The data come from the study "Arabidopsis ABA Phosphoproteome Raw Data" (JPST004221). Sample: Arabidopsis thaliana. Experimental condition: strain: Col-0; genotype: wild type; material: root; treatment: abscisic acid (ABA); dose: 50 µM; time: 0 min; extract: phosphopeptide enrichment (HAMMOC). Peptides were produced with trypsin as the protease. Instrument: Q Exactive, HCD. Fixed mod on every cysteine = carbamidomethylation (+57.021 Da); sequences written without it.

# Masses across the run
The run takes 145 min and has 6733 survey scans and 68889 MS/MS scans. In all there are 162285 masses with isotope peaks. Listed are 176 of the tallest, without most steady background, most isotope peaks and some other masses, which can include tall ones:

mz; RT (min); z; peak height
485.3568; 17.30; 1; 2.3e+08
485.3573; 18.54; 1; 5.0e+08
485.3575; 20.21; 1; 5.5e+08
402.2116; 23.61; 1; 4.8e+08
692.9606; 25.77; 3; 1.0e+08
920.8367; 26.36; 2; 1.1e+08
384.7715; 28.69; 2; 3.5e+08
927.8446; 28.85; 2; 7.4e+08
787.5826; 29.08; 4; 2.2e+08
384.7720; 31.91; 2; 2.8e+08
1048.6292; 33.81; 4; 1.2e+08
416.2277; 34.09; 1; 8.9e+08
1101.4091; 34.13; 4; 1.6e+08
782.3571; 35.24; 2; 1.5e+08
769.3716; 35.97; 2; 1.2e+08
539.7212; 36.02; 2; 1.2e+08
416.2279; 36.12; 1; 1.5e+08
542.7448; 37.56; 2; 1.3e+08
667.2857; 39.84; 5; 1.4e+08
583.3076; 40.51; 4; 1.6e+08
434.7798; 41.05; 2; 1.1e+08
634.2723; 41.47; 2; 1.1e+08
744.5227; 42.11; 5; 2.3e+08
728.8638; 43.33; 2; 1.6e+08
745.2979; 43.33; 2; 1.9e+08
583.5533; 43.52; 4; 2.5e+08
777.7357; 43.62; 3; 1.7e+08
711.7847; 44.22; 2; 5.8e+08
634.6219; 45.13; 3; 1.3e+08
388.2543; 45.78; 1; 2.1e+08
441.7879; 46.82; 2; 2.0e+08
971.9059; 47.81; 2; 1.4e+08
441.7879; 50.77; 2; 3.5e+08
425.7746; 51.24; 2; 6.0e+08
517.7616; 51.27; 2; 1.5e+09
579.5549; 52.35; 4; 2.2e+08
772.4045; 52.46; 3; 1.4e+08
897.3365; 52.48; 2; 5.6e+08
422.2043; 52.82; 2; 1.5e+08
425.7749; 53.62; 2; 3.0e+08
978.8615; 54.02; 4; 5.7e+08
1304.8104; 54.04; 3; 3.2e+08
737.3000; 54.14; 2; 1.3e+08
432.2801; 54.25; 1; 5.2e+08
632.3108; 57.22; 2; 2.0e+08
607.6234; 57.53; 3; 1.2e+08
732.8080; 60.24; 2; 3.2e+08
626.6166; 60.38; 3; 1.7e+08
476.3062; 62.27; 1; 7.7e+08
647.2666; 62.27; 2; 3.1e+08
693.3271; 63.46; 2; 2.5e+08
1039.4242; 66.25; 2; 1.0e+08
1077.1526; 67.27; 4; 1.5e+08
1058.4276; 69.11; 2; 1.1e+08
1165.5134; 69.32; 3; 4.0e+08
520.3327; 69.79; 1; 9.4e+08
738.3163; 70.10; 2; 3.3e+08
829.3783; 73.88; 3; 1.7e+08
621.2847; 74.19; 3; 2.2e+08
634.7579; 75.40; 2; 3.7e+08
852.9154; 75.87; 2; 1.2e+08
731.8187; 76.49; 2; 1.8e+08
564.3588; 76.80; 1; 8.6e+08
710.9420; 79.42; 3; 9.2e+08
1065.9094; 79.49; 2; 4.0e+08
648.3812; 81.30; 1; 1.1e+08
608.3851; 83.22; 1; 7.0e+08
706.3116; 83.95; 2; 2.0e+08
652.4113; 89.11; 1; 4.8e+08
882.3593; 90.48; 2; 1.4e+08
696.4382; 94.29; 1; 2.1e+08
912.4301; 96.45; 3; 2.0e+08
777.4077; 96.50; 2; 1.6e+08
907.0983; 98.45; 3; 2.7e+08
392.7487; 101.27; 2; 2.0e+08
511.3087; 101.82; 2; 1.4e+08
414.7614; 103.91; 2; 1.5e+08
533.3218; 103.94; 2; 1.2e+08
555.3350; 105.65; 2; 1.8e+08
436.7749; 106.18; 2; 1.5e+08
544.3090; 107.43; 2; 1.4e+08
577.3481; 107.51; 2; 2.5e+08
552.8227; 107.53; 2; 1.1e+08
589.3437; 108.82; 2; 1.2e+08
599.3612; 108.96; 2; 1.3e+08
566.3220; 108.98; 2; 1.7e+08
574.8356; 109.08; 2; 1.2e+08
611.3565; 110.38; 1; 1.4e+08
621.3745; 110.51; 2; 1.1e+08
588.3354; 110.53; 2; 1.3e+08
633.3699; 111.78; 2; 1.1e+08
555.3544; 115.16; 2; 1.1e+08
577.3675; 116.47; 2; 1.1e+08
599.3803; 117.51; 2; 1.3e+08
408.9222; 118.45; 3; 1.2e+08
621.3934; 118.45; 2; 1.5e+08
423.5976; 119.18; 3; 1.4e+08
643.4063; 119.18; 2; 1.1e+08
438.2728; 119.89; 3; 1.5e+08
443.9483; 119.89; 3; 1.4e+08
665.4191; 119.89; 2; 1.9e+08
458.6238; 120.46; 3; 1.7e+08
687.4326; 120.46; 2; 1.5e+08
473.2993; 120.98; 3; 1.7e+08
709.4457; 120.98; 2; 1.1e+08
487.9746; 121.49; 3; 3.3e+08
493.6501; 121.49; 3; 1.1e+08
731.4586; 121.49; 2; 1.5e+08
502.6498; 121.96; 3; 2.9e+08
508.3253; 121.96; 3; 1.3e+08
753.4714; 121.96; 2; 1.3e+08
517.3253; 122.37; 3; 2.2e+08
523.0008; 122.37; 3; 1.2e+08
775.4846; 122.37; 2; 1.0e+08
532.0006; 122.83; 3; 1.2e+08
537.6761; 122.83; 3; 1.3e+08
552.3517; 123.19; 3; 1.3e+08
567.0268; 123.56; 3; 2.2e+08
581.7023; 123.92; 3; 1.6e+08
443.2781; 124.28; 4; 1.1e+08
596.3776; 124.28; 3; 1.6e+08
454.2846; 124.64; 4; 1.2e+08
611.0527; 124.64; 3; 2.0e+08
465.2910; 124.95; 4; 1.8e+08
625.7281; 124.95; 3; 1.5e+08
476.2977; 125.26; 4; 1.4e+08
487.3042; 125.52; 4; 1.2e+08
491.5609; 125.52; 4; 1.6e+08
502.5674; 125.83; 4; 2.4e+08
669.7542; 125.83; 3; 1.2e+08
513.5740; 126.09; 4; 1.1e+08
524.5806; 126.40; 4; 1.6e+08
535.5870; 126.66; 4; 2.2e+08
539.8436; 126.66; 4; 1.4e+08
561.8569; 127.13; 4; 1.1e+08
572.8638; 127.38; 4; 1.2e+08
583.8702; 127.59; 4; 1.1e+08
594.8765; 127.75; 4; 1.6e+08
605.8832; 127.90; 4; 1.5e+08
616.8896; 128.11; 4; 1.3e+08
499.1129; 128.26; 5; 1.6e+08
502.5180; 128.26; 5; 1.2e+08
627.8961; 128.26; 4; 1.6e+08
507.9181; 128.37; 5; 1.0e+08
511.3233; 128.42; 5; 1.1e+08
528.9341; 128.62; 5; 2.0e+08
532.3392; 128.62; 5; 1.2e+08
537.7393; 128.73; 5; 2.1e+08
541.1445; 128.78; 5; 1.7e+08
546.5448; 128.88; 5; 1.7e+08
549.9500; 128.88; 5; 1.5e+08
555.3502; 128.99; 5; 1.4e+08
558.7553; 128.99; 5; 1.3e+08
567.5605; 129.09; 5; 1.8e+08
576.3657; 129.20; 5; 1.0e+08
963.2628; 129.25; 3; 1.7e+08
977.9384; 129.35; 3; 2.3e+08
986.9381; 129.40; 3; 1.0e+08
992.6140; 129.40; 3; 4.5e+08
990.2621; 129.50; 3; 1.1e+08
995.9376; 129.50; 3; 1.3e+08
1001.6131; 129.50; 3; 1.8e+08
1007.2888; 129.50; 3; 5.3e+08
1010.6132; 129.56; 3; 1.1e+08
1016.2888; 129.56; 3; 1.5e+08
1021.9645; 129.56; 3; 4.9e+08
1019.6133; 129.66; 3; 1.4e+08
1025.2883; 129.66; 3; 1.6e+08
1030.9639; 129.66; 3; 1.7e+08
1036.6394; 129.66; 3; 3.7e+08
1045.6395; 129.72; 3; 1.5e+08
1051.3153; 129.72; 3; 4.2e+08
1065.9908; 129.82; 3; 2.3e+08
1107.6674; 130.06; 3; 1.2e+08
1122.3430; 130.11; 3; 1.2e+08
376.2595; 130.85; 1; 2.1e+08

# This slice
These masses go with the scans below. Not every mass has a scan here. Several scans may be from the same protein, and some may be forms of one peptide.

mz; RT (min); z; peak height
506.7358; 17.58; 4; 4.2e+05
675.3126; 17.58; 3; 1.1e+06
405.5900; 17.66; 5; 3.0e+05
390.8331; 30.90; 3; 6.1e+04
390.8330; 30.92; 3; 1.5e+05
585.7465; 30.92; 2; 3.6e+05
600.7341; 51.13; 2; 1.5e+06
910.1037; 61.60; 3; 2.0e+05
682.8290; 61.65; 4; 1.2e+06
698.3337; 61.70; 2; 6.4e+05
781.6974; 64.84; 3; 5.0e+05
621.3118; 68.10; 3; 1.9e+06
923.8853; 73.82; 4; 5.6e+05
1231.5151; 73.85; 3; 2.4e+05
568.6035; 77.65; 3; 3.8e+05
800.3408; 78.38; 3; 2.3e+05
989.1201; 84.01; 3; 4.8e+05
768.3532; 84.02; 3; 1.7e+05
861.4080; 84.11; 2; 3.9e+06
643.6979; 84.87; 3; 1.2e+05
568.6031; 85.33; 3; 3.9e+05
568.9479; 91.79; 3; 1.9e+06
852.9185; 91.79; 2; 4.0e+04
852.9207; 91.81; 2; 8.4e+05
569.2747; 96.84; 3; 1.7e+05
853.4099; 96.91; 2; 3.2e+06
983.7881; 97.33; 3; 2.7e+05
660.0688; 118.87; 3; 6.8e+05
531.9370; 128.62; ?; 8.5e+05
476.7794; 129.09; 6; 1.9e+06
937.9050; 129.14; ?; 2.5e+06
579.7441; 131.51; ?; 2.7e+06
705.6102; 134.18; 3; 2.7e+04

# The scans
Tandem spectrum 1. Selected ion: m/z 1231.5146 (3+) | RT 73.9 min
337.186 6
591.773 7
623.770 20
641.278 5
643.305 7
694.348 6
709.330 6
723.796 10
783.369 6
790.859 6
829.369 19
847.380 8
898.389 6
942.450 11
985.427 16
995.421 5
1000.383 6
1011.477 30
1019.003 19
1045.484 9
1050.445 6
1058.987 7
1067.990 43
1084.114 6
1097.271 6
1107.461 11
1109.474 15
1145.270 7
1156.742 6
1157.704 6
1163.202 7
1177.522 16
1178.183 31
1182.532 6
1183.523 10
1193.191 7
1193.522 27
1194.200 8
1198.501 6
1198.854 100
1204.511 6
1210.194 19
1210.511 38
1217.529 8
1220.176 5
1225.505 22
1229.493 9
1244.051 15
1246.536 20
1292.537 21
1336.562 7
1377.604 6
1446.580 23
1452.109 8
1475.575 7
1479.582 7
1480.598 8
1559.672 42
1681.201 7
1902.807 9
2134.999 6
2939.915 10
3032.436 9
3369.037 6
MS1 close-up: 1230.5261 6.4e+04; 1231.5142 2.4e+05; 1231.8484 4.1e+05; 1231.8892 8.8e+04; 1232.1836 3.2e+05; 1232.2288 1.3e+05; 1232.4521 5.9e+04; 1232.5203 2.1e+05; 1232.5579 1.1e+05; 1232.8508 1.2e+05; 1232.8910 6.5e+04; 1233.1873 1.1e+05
Candidate: VEREEGELS(+79.97)PTGDFEEDNYAVHGENDM(+15.99)EALSK - 0.90
Fragment assignments: precursor-H3PO4 3+ at 1198.854 | b9-H3PO4 at 1011.477 | precursor-H2O 3+ at 1225.505 | b22 2+ at 1292.537 | y11 at 1246.536 | y11 2+ at 623.770 | b7 at 829.369 | y10 at 1109.474 | b8 at 942.450 | y19 2+ at 1107.461 | y11-NH3 at 1229.493 | y10-CH4SO at 1045.484 | y15 2+ at 847.380 | b13 at 1479.582 | y11-CH4SO 2+ at 591.773 | b5 at 643.305 | b24-H3PO4 2+ at 1336.562 | b30-H3PO4 2+ at 1681.201 | y6 at 694.348 | y11-CH4SO at 1182.532 | b17 2+ at 1000.383

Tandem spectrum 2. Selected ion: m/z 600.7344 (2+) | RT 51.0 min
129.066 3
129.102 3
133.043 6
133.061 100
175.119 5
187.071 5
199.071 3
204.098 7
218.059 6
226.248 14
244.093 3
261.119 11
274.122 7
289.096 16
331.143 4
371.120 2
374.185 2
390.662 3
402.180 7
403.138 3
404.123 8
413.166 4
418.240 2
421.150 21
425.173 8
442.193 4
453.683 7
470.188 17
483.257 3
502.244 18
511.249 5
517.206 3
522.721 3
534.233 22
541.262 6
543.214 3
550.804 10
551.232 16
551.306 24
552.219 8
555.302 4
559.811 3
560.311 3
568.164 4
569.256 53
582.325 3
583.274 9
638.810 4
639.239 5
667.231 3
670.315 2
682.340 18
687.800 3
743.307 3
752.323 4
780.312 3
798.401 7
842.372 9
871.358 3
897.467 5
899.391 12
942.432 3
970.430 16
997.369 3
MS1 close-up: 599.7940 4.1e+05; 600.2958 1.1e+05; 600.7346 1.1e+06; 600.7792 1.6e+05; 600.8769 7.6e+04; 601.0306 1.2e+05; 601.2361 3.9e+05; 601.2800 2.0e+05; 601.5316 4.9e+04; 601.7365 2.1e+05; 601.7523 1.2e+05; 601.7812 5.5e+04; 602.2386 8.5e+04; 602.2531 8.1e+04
Candidate: VDS(+79.97)EGVLCGAN - 0.99
Fragment assignments: y1 at 133.061 | b6-H3PO4 at 569.256 | y5 at 534.233 | y4 at 421.150 | b7-H3PO4 at 682.340 | b5-H3PO4 at 470.188 | b10-H3PO4 at 970.430 | int(CGA) at 289.096 | b9-H3PO4 at 899.391 | y3 at 261.119 | b8-H3PO4 at 842.372 | y4-NH3 at 404.123 | y2 at 204.098 | int(LCGA) at 402.180 | int(LC) at 274.122 | int(CG) at 218.059 | immonium C(cam) at 133.043 | a6 at 639.239 | y2-NH3 at 187.071 | b4-H3PO4 at 413.166 | int(LCG) at 331.143 | a7 at 752.323 | b5 at 568.164 | y5-NH3 at 517.206 | b6 at 667.231 | b7 at 780.312 | b9 at 997.369 | y4-H2O at 403.138 | y3-NH3 at 244.093 | int(GA) at 129.066

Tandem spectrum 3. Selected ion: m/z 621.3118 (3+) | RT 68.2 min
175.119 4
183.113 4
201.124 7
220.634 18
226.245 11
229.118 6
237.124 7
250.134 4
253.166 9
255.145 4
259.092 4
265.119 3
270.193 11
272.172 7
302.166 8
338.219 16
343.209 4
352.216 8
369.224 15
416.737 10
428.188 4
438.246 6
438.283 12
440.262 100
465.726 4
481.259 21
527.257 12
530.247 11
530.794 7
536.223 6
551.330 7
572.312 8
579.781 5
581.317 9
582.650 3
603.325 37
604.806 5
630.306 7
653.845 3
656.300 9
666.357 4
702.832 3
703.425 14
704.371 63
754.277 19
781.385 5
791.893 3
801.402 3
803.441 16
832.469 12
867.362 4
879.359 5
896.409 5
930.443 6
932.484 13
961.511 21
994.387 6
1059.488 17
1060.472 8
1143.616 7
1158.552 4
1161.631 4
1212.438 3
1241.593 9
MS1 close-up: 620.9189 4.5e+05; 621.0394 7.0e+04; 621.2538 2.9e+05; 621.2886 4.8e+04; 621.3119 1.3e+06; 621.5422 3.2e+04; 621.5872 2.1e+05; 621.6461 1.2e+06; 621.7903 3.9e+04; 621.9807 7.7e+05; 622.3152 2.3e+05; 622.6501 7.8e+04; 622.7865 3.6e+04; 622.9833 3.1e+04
Candidate: LRPAPS(+79.97)VEEVTYPAPR - 0.99
Fragment assignments: y4 at 440.262 | y6 at 704.371 | y5 at 603.325 | b9-H3PO4 2+ at 481.259 | b9-H3PO4 at 961.511 | y4 2+ at 220.634 | b9 at 1059.488 | y7 at 803.441 | b7-H3PO4 at 703.425 | y8 at 932.484 | b4 at 438.283 | b8-H3PO4 at 832.469 | b9 2+ at 530.247 | b2 at 270.193 | b8-H3PO4 2+ at 416.737 | b11-H2O at 1241.593 | b2-NH3 at 253.166 | b11-H3PO4 2+ at 581.317 | y5 2+ at 302.166 | b7-H3PO4 2+ at 352.216 | y2 at 272.172 | b10-H3PO4 2+ at 530.794 | int(TY-CO) at 237.124 | int(VT) at 201.124 | b11 2+ at 630.306 | b8 at 930.443 | int(VE) at 229.118 | b10 2+ at 579.781 | int(VT-H2O) at 183.113 | y3 at 343.209 | b10 at 1158.552 | b8 2+ at 465.726 | int(EE) at 259.092 | y2-NH3 at 255.145 | y1 at 175.119 | b11-H3PO4 at 1161.631 | int(TY) at 265.119 | b7 at 801.402 | b12-H2O 2+ at 702.832

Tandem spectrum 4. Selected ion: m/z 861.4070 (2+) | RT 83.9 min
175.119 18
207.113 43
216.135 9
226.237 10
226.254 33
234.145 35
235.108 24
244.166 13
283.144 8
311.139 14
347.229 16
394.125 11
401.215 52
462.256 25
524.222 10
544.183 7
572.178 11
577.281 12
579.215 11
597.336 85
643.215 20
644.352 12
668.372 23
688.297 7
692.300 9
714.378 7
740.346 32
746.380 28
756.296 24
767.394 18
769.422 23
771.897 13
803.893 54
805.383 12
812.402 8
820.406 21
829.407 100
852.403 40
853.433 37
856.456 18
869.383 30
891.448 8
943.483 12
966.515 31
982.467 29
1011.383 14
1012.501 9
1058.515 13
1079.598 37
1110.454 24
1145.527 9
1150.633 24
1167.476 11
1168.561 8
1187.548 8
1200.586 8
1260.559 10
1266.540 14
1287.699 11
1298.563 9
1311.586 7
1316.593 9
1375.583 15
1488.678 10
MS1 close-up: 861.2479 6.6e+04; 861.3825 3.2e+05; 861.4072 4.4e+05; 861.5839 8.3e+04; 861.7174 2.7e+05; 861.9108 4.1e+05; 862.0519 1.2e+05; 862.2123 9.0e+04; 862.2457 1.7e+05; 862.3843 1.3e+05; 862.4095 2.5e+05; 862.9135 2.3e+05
Candidate: DN(+0.98)GM(+15.99)HALIIYDDLSK - 0.99
Fragment assignments: precursor-CH4SO 2+ at 829.407 | y14 2+ at 803.893 | precursor-H2O 2+ at 852.403 | y9 at 1079.598 | y7 at 853.433 | y2 at 234.145 | y6 at 740.346 | y8 at 966.515 | b8 at 869.383 | b9 at 982.467 | y13 2+ at 746.380 | y4 at 462.256 | y10 at 1150.633 | b7 at 756.296 | b6 at 643.215 | y3 at 347.229 | b12 at 1375.583 | y14-CH4SO 2+ at 771.897 | y11 2+ at 644.352 | b8-CH4SO at 805.383 | y5 at 577.281 | b6-CH4SO at 579.215 | y11 at 1287.699 | b5 at 572.178 | int(YDD) at 394.125 | b11 at 1260.559 | b13 at 1488.678 | b10 at 1145.527 | b7-CH4SO at 692.300 | y2-H2O at 216.135 | a5 at 544.183 | b12 2+ at 688.297 | y13-CH4SO 2+ at 714.378 | b12-CH4SO at 1311.586

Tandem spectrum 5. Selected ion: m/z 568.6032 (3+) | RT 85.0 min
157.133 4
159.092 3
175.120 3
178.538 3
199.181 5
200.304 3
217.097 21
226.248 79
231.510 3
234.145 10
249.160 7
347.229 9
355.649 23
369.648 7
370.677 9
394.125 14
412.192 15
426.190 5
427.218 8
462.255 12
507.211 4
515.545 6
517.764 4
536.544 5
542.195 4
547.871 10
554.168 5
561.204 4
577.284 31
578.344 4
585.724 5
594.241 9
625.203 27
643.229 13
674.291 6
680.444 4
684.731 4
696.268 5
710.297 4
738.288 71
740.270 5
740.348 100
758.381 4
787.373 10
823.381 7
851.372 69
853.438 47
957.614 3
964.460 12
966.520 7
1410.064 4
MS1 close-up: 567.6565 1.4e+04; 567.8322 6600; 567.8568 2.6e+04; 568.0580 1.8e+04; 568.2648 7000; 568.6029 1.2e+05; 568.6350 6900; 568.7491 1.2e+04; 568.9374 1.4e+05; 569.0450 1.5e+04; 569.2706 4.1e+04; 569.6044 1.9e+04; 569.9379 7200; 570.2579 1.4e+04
Relative to scan 4, the neutral mass is about 18.01 Da lighter. Recurring here: scan 4's y2, y3, y4, y5, y6, y7 and y8. Moved by the same mass: scan 4's b5 to 554.168, b6 to 625.203, b7 to 738.288, b8 to 851.372, b9 to 964.460.
Candidate: DN(-17.03)GM(+15.99)HALIIYDDLSK - 0.70
Fragment assignments: y6 at 740.348 | b7 at 738.288 | b8 at 851.372 | y7 at 853.438 | y5 at 577.284 | b6 at 625.203 | int(YDD) at 394.125 | y4 at 462.255 | b9 at 964.460 | b8-CH4SO at 787.373 | y2 at 234.145 | y3 at 347.229 | y6 2+ at 370.677 | y7 2+ at 427.218 | b7 2+ at 369.648 | y8 at 966.520 | a8 at 823.381 | b7-CH4SO at 674.291 | b5 at 554.168 | b8 2+ at 426.190 | int(IYDD) at 507.211 | a7 at 710.297 | b6-CH4SO at 561.204

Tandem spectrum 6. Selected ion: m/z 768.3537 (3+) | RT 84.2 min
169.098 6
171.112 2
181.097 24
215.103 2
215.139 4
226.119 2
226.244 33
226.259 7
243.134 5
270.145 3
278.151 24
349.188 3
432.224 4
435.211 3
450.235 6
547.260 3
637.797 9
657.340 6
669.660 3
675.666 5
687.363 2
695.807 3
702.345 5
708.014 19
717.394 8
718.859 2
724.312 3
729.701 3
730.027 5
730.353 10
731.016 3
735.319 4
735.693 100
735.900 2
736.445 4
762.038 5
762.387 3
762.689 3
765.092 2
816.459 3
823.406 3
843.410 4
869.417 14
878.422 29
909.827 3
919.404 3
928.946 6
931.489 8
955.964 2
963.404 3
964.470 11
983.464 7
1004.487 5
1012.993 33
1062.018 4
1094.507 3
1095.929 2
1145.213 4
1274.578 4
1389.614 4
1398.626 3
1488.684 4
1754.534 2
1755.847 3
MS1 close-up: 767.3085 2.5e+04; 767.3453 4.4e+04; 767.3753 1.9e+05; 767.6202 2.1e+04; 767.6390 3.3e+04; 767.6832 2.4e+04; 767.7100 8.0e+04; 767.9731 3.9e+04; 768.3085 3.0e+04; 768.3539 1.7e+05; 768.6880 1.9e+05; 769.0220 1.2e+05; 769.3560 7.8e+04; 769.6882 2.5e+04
Candidate: T(+79.97)PPATPGIVDYQNPDHELMK - 0.99
Fragment assignments: precursor-H3PO4 3+ at 735.693 | y18 2+ at 1012.993 | y15 2+ at 878.422 | b2-H3PO4 at 181.097 | y2 at 278.151 | y19 3+ at 708.014 | y7 at 869.417 | y17 2+ at 964.470 | y10 2+ at 637.797 | b8-H3PO4 at 717.394 | b10-H3PO4 at 931.489 | y8 at 983.464 | int(PA) at 169.098 | y5 at 657.340 | y16 2+ at 928.946 | b5-H3PO4 at 450.235 | y18 3+ at 675.666 | y18-NH3 2+ at 1004.487 | int(EL) at 243.134 | y11 at 1389.614 | int(EL-CO) at 215.139 | y12 at 1488.684 | y10 at 1274.578 | b16-H3PO4 2+ at 843.410 | y9-H2O 2+ at 547.260 | b4-H3PO4 at 349.188 | y9-NH3 at 1094.507 | int(PAT) at 270.145 | y7 2+ at 435.211 | y15 at 1755.847 | b9-H3PO4 at 816.459 | y17-NH3 2+ at 955.964 | int(GI) at 171.112 | int(VD) at 215.103

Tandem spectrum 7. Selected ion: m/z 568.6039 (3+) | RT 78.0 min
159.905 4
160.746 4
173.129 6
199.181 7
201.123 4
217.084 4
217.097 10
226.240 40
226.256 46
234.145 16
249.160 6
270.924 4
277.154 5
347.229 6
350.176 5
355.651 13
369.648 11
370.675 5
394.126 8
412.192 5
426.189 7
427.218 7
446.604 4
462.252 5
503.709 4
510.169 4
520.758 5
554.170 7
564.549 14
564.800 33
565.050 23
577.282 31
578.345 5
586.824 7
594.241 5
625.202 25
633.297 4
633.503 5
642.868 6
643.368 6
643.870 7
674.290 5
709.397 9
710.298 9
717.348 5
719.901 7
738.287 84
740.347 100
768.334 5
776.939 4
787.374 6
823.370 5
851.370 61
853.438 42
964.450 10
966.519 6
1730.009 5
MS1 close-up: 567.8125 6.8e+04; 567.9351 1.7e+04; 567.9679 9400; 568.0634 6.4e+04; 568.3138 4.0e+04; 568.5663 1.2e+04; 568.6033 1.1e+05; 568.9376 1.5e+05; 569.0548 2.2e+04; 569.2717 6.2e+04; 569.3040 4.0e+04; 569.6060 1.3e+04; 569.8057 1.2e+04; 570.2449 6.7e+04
Compared with scan 4, the neutral mass is about 18.01 Da lighter. Recurring here: scan 4's y2, y3, y4, y5, y6, y7 and y8. Shifted by that mass: that scan's b5 to 554.170, b6 to 625.202, b7 to 738.287, b8 to 851.370, b9 to 964.450.
Candidate: DN(-17.03)GM(+15.99)HALIIYDDLSK - 0.70
Fragment assignments: y6 at 740.347 | b7 at 738.287 | b8 at 851.370 | y7 at 853.438 | y5 at 577.282 | b6 at 625.202 | y2 at 234.145 | b7 2+ at 369.648 | b9 at 964.450 | int(YDD) at 394.126 | y7 2+ at 427.218 | b8 2+ at 426.189 | b5 at 554.170 | b8-CH4SO at 787.374 | int(LS-CO) at 173.129 | y3 at 347.229 | y8 at 966.519 | int(IY-CO) at 249.160 | y4 at 462.252 | y6 2+ at 370.675 | b7-CH4SO at 674.290 | int(IY) at 277.154 | int(LS) at 201.123

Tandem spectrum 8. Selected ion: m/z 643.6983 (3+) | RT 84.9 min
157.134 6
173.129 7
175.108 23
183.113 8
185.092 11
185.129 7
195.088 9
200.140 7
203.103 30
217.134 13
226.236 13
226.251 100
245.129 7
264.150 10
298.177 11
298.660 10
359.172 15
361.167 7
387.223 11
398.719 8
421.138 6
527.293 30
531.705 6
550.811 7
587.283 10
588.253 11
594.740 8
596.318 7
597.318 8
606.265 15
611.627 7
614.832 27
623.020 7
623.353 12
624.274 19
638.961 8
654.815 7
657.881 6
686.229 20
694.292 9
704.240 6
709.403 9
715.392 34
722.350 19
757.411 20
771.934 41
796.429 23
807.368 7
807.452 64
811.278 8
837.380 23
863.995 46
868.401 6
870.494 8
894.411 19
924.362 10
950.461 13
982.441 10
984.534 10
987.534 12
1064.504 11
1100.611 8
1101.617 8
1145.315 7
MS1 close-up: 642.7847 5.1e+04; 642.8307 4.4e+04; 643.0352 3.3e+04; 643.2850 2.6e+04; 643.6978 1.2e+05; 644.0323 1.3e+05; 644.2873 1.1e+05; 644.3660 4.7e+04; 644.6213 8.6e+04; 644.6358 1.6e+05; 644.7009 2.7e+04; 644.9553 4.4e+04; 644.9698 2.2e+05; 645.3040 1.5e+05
Candidate: TTIAIDTILNQKQINSR - 0.90
Fragment assignments: y14 2+ at 807.452 | y15 2+ at 863.995 | y13 2+ at 771.934 | y12 2+ at 715.392 | b2 at 203.103 | a2 at 175.108 | y3-NH3 at 359.172 | y8 at 987.534 | b4 at 387.223 | b2-H2O at 185.092 | b3-H2O at 298.177 | y9 iso1 at 1101.617 | y9 at 1100.611 | b6-H2O at 597.318 | y9 2+ at 550.811 | y11 2+ at 657.881

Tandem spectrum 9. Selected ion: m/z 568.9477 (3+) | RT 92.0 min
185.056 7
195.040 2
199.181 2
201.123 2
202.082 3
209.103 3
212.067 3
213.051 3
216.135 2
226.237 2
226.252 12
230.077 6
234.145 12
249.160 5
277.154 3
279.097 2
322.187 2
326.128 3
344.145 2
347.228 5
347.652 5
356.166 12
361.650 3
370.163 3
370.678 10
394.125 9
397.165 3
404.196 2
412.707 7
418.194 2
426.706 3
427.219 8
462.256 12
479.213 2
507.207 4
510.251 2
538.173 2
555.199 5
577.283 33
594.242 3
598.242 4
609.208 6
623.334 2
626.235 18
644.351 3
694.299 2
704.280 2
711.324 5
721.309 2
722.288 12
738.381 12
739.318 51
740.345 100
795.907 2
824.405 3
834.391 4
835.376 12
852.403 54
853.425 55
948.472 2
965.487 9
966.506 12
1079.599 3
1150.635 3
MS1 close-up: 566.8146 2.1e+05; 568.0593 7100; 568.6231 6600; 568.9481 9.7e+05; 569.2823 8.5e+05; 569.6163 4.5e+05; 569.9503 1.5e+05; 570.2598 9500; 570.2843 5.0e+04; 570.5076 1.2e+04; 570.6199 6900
Against scan 4, this peptide measures about 16.98 Da lighter. The peaks in common include that scan's y4, y5, y6, y7, y8, y9, y10 and y11 2+. Moved by the same mass: scan 4's b5 to 555.199, b6 to 626.235, b7 to 739.318, b8 to 852.403, b9 to 965.487.
Candidate: DNGMHALIIYDDLSK - 0.99
Fragment assignments: y6 at 740.345 | y7 at 853.425 | b8 at 852.403 | b7 at 739.318 | y5 at 577.283 | b6 at 626.235 | b7-NH3 at 722.288 | y8 at 966.506 | y2 at 234.145 | b8-NH3 at 835.376 | y4 at 462.256 | y13 2+ at 738.381 | y6 2+ at 370.678 | b9 at 965.487 | int(YDD) at 394.125 | y7 2+ at 427.219 | b2 at 230.077 | b6-NH3 at 609.208 | y3 at 347.228 | a7 at 711.324 | b5 at 555.199 | int(IY-CO) at 249.160 | int(IYDD) at 507.207 | a6 at 598.242 | b8-H2O at 834.391 | b2-NH3 at 213.051 | int(GMHA) at 397.165 | a8 at 824.405 | y9 at 1079.599 | y11 2+ at 644.351 | b2-H2O at 212.067 | y10 at 1150.635 | int(GMH) at 326.128 | int(IY) at 277.154 | int(HA) at 209.103 | b7 2+ at 370.163 | b8 2+ at 426.706 | b7-NH3 2+ at 361.650 | a2 at 202.082 | y2-H2O at 216.135 | int(HAL) at 322.187 | b7-H2O at 721.309 | int(YD) at 279.097 | b8-NH3 2+ at 418.194 | int(DDL) at 344.145 | b5-NH3 at 538.173 | int(LS) at 201.123

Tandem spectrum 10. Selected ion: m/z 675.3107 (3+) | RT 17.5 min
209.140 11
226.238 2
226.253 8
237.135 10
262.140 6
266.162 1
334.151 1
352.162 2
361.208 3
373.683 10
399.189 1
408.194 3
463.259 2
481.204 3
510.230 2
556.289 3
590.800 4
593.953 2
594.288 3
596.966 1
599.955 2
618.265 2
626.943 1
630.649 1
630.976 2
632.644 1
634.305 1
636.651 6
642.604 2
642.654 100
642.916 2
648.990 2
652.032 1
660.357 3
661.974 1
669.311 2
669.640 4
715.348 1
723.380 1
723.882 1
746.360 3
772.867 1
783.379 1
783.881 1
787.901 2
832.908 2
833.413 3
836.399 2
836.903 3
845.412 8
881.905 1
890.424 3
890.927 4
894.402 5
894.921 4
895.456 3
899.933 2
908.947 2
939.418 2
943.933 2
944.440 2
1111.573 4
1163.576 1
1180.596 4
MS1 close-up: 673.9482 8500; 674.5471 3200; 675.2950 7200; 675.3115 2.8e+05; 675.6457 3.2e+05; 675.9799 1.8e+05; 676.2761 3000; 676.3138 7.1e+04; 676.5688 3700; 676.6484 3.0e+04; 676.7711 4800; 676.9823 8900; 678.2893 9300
Candidate: HVDEHKS(+79.97)GEHKEGIVDK - 0.99
Fragment assignments: precursor-H3PO4 3+ at 642.654 | a2 at 209.140 | b6 2+ at 373.683 | b2 at 237.135 | y15-H3PO4 2+ at 845.412 | y2 at 262.140 | y15 2+ at 894.402 | b16-H3PO4 2+ iso1 at 890.927 | y11-H3PO4 at 1180.596 | y10 at 1111.573 | precursor-NH3 3+ at 669.640 | y11-H3PO4 2+ at 590.800 | b6 at 746.360 | b16-H3PO4 2+ at 890.424 | y10 2+ at 556.289 | y3 at 361.208 | b15-H3PO4 2+ iso1 at 833.413 | b4 at 481.204 | b7-H3PO4 2+ at 408.194 | y6 at 660.357 | b3 at 352.162 | precursor-H2O 3+ at 669.311 | b15-H3PO4 2+ at 832.908 | int(DEHK) at 510.230 | b5 at 618.265 | y8 2+ at 463.259 | y16 2+ iso1 at 944.440 | y14-H3PO4 2+ at 787.901 | b16 2+ at 939.418 | y16 2+ at 943.933 | y5 2+ at 266.162 | b14-H3PO4 2+ iso1 at 783.881 | b15 2+ at 881.905 | b14-H3PO4 2+ at 783.379 | y13-H3PO4 2+ iso1 at 723.882 | y13-H3PO4 2+ at 723.380 | b3-H2O at 334.151

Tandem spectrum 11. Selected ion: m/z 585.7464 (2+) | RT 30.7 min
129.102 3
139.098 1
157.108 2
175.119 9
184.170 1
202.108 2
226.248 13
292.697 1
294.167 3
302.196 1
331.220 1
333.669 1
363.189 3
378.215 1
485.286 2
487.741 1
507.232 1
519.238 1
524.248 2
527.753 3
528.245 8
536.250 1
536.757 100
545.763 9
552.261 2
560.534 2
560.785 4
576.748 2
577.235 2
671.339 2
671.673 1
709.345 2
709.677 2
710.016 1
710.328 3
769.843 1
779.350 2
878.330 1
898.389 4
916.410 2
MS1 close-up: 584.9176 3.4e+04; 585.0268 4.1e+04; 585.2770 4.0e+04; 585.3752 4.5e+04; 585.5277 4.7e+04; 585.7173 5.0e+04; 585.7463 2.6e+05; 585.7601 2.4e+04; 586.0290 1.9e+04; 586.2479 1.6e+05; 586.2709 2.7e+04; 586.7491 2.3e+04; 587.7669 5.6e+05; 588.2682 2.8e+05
Candidate: RHS(+79.97)WSFDR - 0.99
Fragment assignments: precursor-H3PO4 2+ at 536.757 | y1 at 175.119 | b7-H3PO4 at 898.389 | b2 at 294.167 | b3-H3PO4 at 363.189 | y5 at 710.328 | y6-H3PO4 at 779.350 | y7-H3PO4 at 916.410 | precursor-H2O 2+ at 576.748 | y4 at 524.248 | y1-H2O at 157.108 | precursor-NH3 2+ at 577.235

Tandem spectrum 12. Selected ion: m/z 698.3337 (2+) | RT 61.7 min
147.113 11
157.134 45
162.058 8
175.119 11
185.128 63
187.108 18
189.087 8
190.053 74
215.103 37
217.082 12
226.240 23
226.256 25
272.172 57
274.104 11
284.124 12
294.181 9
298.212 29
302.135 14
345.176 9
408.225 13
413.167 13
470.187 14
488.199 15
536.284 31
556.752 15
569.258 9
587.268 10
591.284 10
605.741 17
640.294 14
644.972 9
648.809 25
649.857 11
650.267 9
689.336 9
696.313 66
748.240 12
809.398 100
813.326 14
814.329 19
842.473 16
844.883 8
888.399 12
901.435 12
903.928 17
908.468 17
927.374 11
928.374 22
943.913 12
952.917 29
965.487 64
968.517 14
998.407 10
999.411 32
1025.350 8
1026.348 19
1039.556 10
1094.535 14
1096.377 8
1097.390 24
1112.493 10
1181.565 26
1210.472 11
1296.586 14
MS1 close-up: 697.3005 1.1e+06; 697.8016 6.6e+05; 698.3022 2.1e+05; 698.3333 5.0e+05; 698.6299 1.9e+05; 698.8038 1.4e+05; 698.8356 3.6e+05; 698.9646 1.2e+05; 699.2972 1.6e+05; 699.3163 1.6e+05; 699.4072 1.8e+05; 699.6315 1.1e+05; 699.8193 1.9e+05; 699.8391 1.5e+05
Candidate: VDSEGVLCGANFK - 0.99
Fragment assignments: y7 at 809.398 | y6 at 696.313 | y9 at 965.487 | b2 at 215.103 | y5 at 536.284 | y11 at 1181.565 | a2 at 187.108 | y8 at 908.468 | b5 at 488.199 | y10 at 1094.535 | b3 at 302.135 | y12 at 1296.586 | b5-H2O at 470.187 | b4-H2O at 413.167 | y3 at 408.225 | int(SE) at 217.082 | b3-H2O at 284.124 | int(SEG) at 274.104 | y1 at 147.113 | y11 2+ at 591.284 | b6 at 587.268 | b6-H2O at 569.258 | y2 at 294.181 | int(SE-CO) at 189.087

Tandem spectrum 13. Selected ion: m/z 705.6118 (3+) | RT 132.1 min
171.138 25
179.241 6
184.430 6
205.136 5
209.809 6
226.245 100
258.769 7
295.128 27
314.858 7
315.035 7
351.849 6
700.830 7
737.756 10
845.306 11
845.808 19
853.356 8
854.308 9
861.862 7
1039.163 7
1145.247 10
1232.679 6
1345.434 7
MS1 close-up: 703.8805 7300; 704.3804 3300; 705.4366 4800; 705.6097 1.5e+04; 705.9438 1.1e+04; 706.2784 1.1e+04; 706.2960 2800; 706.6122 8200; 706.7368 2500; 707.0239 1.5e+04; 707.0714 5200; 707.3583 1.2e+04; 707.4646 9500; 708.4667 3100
Candidate: not identified

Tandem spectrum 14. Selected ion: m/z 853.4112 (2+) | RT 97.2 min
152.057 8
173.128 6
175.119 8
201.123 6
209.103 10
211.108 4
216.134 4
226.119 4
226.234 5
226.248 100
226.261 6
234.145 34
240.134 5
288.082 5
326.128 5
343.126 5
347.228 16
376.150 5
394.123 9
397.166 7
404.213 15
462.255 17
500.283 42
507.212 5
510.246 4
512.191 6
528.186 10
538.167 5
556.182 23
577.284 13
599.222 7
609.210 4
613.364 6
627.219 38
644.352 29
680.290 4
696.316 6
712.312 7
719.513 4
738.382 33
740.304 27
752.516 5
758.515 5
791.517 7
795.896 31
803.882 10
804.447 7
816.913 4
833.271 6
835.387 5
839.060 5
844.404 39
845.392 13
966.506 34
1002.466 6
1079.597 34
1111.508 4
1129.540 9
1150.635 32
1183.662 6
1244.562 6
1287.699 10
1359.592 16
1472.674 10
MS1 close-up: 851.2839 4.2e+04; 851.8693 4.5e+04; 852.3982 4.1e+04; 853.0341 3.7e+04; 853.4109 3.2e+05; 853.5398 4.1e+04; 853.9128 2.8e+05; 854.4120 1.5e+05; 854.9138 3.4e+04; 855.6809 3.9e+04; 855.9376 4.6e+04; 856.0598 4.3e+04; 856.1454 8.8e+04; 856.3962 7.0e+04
Compared with scan 9, the neutral mass is about 0.99 Da heavier. Shared peaks include scan 9's y3, y4, y5, y8, y9, y10, y11 2+ and y13 2+. Moved by the same mass: that scan's b5 to 556.182, b6 to 627.219, b7 to 740.304.
Candidate: DN(+0.98)GMHALIIYDDLSK - 0.99
Fragment assignments: precursor-H2O 2+ at 844.404 | b6 at 627.219 | y8 at 966.506 | y9 at 1079.597 | y2 at 234.145 | y13 2+ at 738.382 | y10 at 1150.635 | y14 2+ at 795.896 | y11 2+ at 644.352 | b7 at 740.304 | b5 at 556.182 | y4 at 462.255 | y3 at 347.228 | b12 at 1359.592 | y5 at 577.284 | b13 at 1472.674 | y11 at 1287.699 | int(HA) at 209.103 | a5 at 528.186 | int(YDD) at 394.123 | b10 at 1129.540 | a7 at 712.312 | int(GMHA) at 397.166 | a6 at 599.222 | b11 at 1244.562 | int(LS-CO) at 173.128 | int(LS) at 201.123 | int(IYDD) at 507.212 | int(GMH) at 326.128 | b3 at 288.082 | b5-H2O at 538.167 | y2-H2O at 216.134 | b6-H2O at 609.210

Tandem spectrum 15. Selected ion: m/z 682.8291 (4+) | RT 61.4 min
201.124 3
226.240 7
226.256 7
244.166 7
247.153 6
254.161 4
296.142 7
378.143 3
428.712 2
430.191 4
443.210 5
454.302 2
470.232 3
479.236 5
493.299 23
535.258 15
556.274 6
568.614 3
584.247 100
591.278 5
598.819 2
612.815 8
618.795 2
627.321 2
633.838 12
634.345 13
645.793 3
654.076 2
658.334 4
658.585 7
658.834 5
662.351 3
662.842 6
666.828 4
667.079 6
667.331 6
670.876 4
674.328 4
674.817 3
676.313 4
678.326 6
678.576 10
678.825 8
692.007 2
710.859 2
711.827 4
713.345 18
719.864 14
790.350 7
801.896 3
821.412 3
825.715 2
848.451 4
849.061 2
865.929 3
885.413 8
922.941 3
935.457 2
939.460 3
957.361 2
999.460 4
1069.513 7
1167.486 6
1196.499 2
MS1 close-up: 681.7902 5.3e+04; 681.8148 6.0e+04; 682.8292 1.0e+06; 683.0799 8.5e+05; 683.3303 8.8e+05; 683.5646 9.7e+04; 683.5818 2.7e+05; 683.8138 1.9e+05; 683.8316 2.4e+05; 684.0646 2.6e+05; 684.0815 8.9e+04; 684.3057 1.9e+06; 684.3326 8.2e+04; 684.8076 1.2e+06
Candidate: RPRT(+79.97)PPATPGIVDYQNPDHELM(+15.99)K - 0.90
Fragment assignments: b4-H3PO4 at 493.299 | y19 3+ at 713.345 | b13 2+ at 719.864 | precursor-NH3 4+ at 678.576 | y7 at 885.413 | b11 2+ at 612.815 | precursor-NH3 4+ iso1 at 678.825 | y19 2+ at 1069.513 | precursor-H3PO4 4+ iso1 at 658.585 | b4 2+ at 296.142 | precursor-CH4SO 4+ iso1 at 667.079 | precursor-CH4SO 4+ iso2 at 667.331 | precursor-H2O 4+ at 678.326 | b4-H3PO4 2+ at 247.153 | b10 2+ at 556.274 | precursor-H3PO4 4+ iso2 at 658.834 | b8 2+ at 479.236 | b4 at 591.278 | y7 2+ at 443.210 | precursor-H3PO4 4+ at 658.334 | b13-H3PO4 2+ at 670.876 | precursor-CH4SO 4+ at 666.828 | b2 at 254.161 | y8 at 999.460 | y7-CH4SO at 821.412 | b12 2+ at 662.351 | b8-H2O 2+ at 470.232 | y10 2+ at 645.793 | b8-H2O at 939.460 | b7 2+ at 428.712 | y8-CH4SO at 935.457 | y21 3+ at 825.715 | b13-H2O 2+ at 710.859

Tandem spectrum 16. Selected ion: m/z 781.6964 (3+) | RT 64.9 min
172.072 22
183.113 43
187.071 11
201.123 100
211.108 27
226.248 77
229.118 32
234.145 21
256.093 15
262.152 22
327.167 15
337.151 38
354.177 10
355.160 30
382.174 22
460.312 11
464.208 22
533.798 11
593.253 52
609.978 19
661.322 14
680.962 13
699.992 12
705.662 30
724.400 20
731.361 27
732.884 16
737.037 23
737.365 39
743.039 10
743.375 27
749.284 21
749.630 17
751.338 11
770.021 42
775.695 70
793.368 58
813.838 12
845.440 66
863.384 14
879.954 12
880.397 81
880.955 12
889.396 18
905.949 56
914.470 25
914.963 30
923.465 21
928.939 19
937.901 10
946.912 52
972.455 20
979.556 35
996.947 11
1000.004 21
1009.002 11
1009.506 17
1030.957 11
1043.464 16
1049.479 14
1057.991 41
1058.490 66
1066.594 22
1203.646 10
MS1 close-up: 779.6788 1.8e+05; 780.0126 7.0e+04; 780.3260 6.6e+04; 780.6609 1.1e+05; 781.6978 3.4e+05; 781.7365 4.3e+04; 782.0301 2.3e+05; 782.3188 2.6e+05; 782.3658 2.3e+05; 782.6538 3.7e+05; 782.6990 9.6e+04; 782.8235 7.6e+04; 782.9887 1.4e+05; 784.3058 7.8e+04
Candidate: EVGNSS(+79.97)PQNFHSPVAHDLISK - 0.98
Fragment assignments: a2 at 201.123 | precursor-H2O 3+ at 775.695 | y15 2+ at 845.440 | y19 2+ iso1 at 1058.490 | y19 2+ at 1057.991 | y9 at 979.556 | b2 at 229.118 | y19 3+ at 705.662 | b2-H2O at 211.108 | b4-H2O at 382.174 | y10 at 1066.594 | y17-H3PO4 2+ at 923.465 | y2 at 234.145 | y17 2+ at 972.455 | y16 2+ at 928.939 | y19-H3PO4 2+ iso1 at 1009.506 | y13 2+ at 732.884 | y19-NH3 2+ at 1049.479 | y16-H3PO4 2+ at 879.954 | y19-H3PO4 2+ at 1009.002 | y10 2+ at 533.798 | y4 at 460.312 | y11 at 1203.646

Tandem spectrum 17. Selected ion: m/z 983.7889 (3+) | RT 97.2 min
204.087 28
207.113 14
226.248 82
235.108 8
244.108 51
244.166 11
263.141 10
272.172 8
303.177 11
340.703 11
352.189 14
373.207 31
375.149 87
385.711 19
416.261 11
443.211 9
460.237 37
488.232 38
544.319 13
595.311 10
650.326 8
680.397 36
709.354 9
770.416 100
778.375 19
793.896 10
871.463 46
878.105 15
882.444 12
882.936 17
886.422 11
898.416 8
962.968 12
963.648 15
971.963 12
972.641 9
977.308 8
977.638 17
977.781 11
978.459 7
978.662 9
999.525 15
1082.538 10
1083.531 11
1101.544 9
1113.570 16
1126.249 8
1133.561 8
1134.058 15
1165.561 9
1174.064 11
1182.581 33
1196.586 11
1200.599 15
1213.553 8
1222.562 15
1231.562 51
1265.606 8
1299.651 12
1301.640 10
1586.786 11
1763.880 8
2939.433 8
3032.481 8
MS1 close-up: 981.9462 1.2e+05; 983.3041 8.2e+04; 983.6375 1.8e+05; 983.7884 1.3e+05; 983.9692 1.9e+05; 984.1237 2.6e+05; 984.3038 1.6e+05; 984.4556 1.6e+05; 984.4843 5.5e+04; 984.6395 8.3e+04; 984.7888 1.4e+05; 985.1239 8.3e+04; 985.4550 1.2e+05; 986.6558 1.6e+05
Candidate: WGMIPPSEAINS(+79.97)PSTTSNQTPEQLQR - 0.95
Fragment assignments: y6 at 770.416 | b3 at 375.149 | y22 2+ at 1231.562 | b2 at 244.108 | y7 at 871.463 | b4 at 488.232 | a4 at 460.237 | y10-H2O at 1182.581 | y6 2+ at 385.711 | y9 at 1113.570 | y21-H3PO4 2+ at 1134.058 | y10 at 1200.599 | y22-H2O 2+ at 1222.562 | y8 at 999.525 | y4 at 544.319 | precursor-H2O 3+ at 977.781 | y3 at 416.261 | y2 at 303.177 | y14 at 1586.786 | b11 at 1196.586 | int(PPSEAI) at 595.311 | y14 2+ at 793.896 | b10 at 1082.538 | y11 at 1301.640 | b8 at 898.416 | b12-H3PO4 at 1265.606

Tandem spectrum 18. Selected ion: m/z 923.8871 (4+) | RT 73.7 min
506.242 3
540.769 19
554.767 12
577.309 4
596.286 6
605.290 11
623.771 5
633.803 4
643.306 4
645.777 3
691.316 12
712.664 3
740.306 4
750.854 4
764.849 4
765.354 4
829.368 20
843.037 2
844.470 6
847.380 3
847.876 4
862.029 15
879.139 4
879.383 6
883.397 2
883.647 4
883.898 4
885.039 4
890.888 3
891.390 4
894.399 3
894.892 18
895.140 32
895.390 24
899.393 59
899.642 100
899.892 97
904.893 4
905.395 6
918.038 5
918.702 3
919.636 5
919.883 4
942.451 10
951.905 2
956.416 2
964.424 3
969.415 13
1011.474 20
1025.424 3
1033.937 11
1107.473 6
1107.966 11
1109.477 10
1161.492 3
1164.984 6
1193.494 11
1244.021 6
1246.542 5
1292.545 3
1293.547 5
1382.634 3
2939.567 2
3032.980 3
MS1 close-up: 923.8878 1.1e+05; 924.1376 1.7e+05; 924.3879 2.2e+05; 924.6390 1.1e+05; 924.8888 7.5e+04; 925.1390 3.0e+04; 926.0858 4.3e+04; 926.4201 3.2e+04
The same neutral mass as scan 1, at another charge and at about the same time. The peaks in common include that scan's b7, b8, b22 2+, y10, y11, y11 2+, y15 2+ and y19 2+.
Candidate: VEREEGELS(+79.97)PTGDFEEDNYAVHGENDM(+15.99)EALSK - 0.90
Fragment assignments: precursor-H3PO4 4+ iso1 at 899.642 | precursor-H3PO4 4+ iso2 at 899.892 | precursor-H3PO4 4+ at 899.393 | b9-H3PO4 at 1011.474 | b7 at 829.368 | b22 3+ at 862.029 | y17 2+ at 969.415 | b13-H3PO4 2+ at 691.316 | b10-H3PO4 2+ at 554.767 | y18 2+ at 1033.937 | b11-H3PO4 2+ at 605.290 | y21 2+ at 1193.494 | y19 2+ iso1 at 1107.966 | b8 at 942.451 | y10 at 1109.477 | y22 2+ at 1244.021 | y19 2+ at 1107.473 | y16 2+ iso1 at 905.395 | y20 2+ at 1164.984 | y11 at 1246.542 | precursor-NH3 4+ at 919.636 | y11 2+ at 623.771 | precursor-NH3 4+ iso1 at 919.883 | y15 2+ iso1 at 847.876 | b5 at 643.306 | b14-H3PO4 2+ iso1 at 765.354 | y16 2+ at 904.893 | b13 2+ at 740.306 | b12-H3PO4 2+ at 633.803 | b14-H3PO4 2+ at 764.849 | b9-H3PO4 2+ at 506.242 | b22 2+ at 1292.545 | y21-CH4SO 2+ at 1161.492 | y18-NH3 2+ at 1025.424 | y15 2+ at 847.380

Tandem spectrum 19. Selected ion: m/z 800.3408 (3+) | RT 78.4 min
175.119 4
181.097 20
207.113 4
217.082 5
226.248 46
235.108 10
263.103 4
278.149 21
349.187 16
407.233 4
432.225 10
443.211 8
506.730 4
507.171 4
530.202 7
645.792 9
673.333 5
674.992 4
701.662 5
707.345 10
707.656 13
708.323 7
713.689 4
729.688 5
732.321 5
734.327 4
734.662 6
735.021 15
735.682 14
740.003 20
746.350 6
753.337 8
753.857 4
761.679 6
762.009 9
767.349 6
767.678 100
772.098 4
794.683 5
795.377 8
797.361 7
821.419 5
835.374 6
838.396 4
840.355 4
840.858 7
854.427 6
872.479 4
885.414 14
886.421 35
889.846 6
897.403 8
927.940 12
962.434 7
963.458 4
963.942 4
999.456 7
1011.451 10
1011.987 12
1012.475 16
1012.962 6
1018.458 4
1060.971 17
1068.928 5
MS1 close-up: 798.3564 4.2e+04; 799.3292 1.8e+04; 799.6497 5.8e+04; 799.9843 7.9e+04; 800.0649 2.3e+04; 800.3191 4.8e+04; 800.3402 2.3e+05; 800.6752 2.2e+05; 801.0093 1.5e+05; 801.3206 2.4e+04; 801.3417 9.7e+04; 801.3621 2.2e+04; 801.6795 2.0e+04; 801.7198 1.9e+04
Compared with scan 15, the neutral mass is about 329.29 Da lighter. Shared peaks include scan 15's y7, y7 2+, y8 and y10 2+.
Candidate: T(+79.97)PPAT(+79.97)PGIVDYQNPDHELM(+15.99)K - 0.99
Fragment assignments: precursor-H3PO4 3+ at 767.678 | y15 2+ at 886.421 | b3-H3PO4 at 278.149 | y19 3+ at 740.003 | b2-H3PO4 at 181.097 | y18 2+ at 1060.971 | b4-H3PO4 at 349.187 | y7 at 885.414 | y16-H3PO4 2+ at 927.940 | y18-H3PO4 2+ at 1011.987 | b10-H3PO4 at 1011.451 | y10 2+ at 645.792 | y7 2+ at 443.211 | y8 at 999.456 | b8-H3PO4 at 797.361 | b5-H3PO4 at 530.202 | y7-CH4SO at 821.419 | y5 at 673.333 | y17-H3PO4 2+ at 963.458 | y3 at 407.233

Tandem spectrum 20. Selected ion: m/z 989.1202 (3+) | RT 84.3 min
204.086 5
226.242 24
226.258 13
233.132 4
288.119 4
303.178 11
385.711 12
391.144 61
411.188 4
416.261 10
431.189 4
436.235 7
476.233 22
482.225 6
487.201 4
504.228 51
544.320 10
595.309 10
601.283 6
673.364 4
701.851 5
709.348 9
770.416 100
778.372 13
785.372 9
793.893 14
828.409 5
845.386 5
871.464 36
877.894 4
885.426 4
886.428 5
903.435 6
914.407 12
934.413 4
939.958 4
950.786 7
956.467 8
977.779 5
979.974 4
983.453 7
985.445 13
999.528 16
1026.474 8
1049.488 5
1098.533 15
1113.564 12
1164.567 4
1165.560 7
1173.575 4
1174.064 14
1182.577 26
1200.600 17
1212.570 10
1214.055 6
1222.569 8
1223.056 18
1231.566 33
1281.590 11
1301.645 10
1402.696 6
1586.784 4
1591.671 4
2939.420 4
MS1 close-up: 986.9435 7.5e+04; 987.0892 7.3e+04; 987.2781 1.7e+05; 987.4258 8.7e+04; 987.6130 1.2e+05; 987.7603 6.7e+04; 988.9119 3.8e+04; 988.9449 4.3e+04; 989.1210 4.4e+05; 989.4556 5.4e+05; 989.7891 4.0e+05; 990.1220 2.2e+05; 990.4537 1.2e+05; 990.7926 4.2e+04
Relative to scan 17, this peptide measures about 15.99 Da heavier. Shared peaks include that scan's y7, y8, y9, y10, y11, y14, y14 2+ and y22 2+. Moved by the same mass: scan 17's b3 to 391.144, b4 to 504.228, b8 to 914.407, b10 to 1098.533, b11 to 1212.570.
Candidate: WGM(+15.99)IPPSEAINS(+79.97)PSTTSNQTPEQLQR - 0.99
Fragment assignments: y6 at 770.416 | b3 at 391.144 | b4 at 504.228 | y7 at 871.464 | y22 2+ at 1231.566 | y10-H2O at 1182.577 | a4 at 476.233 | y22-NH3 2+ at 1223.056 | y10 at 1200.600 | y8 at 999.528 | b10 at 1098.533 | y14 2+ at 793.893 | b9 at 985.445 | y6 2+ at 385.711 | b8 at 914.407 | y9 at 1113.564 | y2 at 303.178 | b12-H3PO4 at 1281.590 | int(PPSEAI) at 595.309 | y3 at 416.261 | y11 at 1301.645 | b11 at 1212.570 | y4 at 544.320 | b7 at 785.372 | precursor-H3PO4 3+ at 956.467 | y22-H2O 2+ at 1222.569 | y18 2+ at 1026.474 | y7 2+ at 436.235 | b5 at 601.283 | y12 at 1402.696 | int(PPSEA) at 482.225 | y15-H3PO4 2+ at 828.409 | y12 2+ at 701.851 | int(PPSE) at 411.188 | y5 at 673.364 | y16 2+ at 934.413 | y16-H3PO4 2+ at 885.426 | y14 at 1586.784 | int(TSNQ) at 431.189 | int(SEA) at 288.119

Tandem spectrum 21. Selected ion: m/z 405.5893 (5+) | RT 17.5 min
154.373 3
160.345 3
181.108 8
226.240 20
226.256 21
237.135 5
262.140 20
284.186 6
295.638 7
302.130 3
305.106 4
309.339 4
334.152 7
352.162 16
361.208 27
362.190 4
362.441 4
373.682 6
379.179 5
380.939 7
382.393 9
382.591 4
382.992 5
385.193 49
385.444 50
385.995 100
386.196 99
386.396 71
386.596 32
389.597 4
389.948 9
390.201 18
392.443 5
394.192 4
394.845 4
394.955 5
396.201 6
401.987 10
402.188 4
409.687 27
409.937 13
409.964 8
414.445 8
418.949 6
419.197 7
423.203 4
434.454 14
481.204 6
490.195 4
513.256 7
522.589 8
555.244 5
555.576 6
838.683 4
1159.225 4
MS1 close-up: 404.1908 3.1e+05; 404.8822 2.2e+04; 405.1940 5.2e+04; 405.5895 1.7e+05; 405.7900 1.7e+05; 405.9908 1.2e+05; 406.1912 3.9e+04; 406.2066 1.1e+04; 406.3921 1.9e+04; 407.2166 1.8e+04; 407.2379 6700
Same neutral mass as scan 10, in a different charge state and at about the same time. Shared peaks include that scan's b2, b3, b4, b6 2+, y2 and y3.
Candidate: HVDEHKS(+79.97)GEHKEGIVDK - 0.90
Fragment assignments: precursor-H3PO4 5+ at 385.995 | precursor-H3PO4 5+ iso1 at 386.196 | precursor-H3PO4 5+ iso2 at 386.396 | precursor-H3PO4 5+ iso3 at 386.596 | y3 at 361.208 | y2 at 262.140 | b3 at 352.162 | precursor-H2O 5+ at 401.987 | y3 2+ at 181.108 | b3-H2O at 334.152 | b4 at 481.204 | b14 3+ iso1 at 555.576 | b6 2+ at 373.682 | b14 3+ at 555.244 | b2 at 237.135 | precursor-NH3 5+ at 402.188

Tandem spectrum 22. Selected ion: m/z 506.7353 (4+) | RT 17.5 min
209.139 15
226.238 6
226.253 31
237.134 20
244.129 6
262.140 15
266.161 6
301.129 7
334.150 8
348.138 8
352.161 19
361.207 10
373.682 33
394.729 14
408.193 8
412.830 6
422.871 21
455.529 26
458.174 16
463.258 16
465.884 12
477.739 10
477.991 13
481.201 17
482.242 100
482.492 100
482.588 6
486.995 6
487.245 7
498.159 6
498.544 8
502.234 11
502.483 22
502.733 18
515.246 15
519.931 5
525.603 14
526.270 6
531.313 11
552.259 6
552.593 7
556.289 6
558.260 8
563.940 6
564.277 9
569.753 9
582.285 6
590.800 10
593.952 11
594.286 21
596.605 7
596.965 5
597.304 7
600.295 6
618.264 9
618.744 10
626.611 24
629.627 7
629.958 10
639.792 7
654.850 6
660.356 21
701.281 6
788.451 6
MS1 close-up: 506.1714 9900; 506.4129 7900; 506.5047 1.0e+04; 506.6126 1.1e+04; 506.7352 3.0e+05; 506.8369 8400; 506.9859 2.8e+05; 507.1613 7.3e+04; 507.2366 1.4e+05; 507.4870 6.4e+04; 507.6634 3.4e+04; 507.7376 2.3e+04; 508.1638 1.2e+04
Same neutral mass as scan 10, at another charge and at about the same time. Shared peaks include that scan's b5, b6 2+, y2, y3, y5 2+, y6, y8 2+ and y10 2+.
Candidate: HVDEHKS(+79.97)GEHKEGIVDK - 0.99
Fragment assignments: precursor-H3PO4 4+ at 482.242 | precursor-H3PO4 4+ iso1 at 482.492 | b6 2+ at 373.682 | b11 3+ at 455.529 | b16 3+ at 626.611 | precursor-NH3 4+ at 502.483 | y6 at 660.356 | b2 at 237.134 | b3 at 352.161 | precursor-NH3 4+ iso1 at 502.733 | b4 at 481.201 | y8 2+ at 463.258 | y2 at 262.140 | a2 at 209.139 | y13 3+ at 515.246 | y7 2+ at 394.729 | precursor-H2O 4+ at 502.234 | y5 at 531.313 | y3 at 361.207 | y11-H3PO4 2+ at 590.800 | b10 2+ at 618.744 | y16 3+ iso1 at 629.958 | b10-H3PO4 2+ at 569.753 | b5 at 618.264 | b7-H3PO4 2+ at 408.193 | b3-H2O at 334.150 | y14 3+ at 558.260 | b12 3+ at 498.544 | y15 3+ at 596.605 | y16 3+ at 629.627 | y11 2+ at 639.792 | y7 at 788.451 | y2-H2O at 244.129 | y5 2+ at 266.161 | y12-H3PO4 2+ at 654.850 | y10 2+ at 556.289 | b10 3+ at 412.830

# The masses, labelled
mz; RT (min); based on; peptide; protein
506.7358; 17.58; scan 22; HVDEHKS(+79.97)GEHKEGIVDK; HIRD11
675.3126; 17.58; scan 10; HVDEHKS(+79.97)GEHKEGIVDK; HIRD11
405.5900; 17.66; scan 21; HVDEHKS(+79.97)GEHKEGIVDK; HIRD11
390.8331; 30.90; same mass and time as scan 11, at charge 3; RHS(+79.97)WSFDR; ATG13B
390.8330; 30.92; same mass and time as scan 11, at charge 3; RHS(+79.97)WSFDR; ATG13B
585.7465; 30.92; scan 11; RHS(+79.97)WSFDR; ATG13B
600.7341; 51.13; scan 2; VDS(+79.97)EGVLCGAN; F27G19.50
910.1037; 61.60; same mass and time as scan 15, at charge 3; RPRT(+79.97)PPATPGIVDYQNPDHELM(+15.99)K; TPR3
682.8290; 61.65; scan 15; RPRT(+79.97)PPATPGIVDYQNPDHELM(+15.99)K; TPR3
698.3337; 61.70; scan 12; VDSEGVLCGANFK; F27G19.50
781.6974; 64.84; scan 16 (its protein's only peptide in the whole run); EVGNSS(+79.97)PQNFHSPVAHDLISK; APC1 (rests on one peptide)
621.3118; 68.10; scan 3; LRPAPS(+79.97)VEEVTYPAPR; TPR3
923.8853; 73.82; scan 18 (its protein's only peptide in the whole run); VEREEGELS(+79.97)PTGDFEEDNYAVHGENDM(+15.99)EALSK; SNL4 (rests on one peptide)
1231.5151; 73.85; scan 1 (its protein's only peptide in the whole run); VEREEGELS(+79.97)PTGDFEEDNYAVHGENDM(+15.99)EALSK; SNL4 (rests on one peptide)
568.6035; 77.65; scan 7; DN(-17.03)GM(+15.99)HALIIYDDLSK (uncertain); ATPA, if the peptide is right
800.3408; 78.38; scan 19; T(+79.97)PPAT(+79.97)PGIVDYQNPDHELM(+15.99)K; TPR3
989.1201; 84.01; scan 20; WGM(+15.99)IPPSEAINS(+79.97)PSTTSNQTPEQLQR; TPR3
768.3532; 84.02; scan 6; T(+79.97)PPATPGIVDYQNPDHELMK; TPR3
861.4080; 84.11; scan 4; DN(+0.98)GM(+15.99)HALIIYDDLSK; ATPA
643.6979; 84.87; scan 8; TTIAIDTILNQKQINSR; ATPA
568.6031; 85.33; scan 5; DN(-17.03)GM(+15.99)HALIIYDDLSK (uncertain); ATPA, if the peptide is right
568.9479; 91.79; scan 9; DNGMHALIIYDDLSK; ATPA
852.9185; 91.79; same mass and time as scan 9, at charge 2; DNGMHALIIYDDLSK; ATPA
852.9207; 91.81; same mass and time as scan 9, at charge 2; DNGMHALIIYDDLSK; ATPA
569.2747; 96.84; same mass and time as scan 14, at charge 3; DN(+0.98)GMHALIIYDDLSK; ATPA
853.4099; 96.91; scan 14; DN(+0.98)GMHALIIYDDLSK; ATPA
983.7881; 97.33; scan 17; WGMIPPSEAINS(+79.97)PSTTSNQTPEQLQR; TPR3
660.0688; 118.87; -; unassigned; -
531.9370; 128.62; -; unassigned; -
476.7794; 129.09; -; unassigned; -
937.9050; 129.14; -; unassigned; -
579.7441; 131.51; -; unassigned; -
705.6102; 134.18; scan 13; unassigned; -

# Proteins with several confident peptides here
- Scans 2 and 12: 2 peptides of Uncharacterized protein AT4g27450 (F27G19.50, Q9SZS0). These scans cover residues 233-245 of its 266 residues.
- Scans 3, 6, 15, 17, 19 and 20: 4 peptides of Topless-related protein 3 (TPR3, Q84JM4). These scans cover residues 285-307, 309-324 and 1083-1108 of its 1108 residues.
- Scans 4, 8, 9 and 14: 2 peptides of ATP synthase subunit alpha, mitochondrial (ATPA, P92549). These scans cover residues 178-194 and 262-276 of its 507 residues. Scans 5 and 7 may belong here too.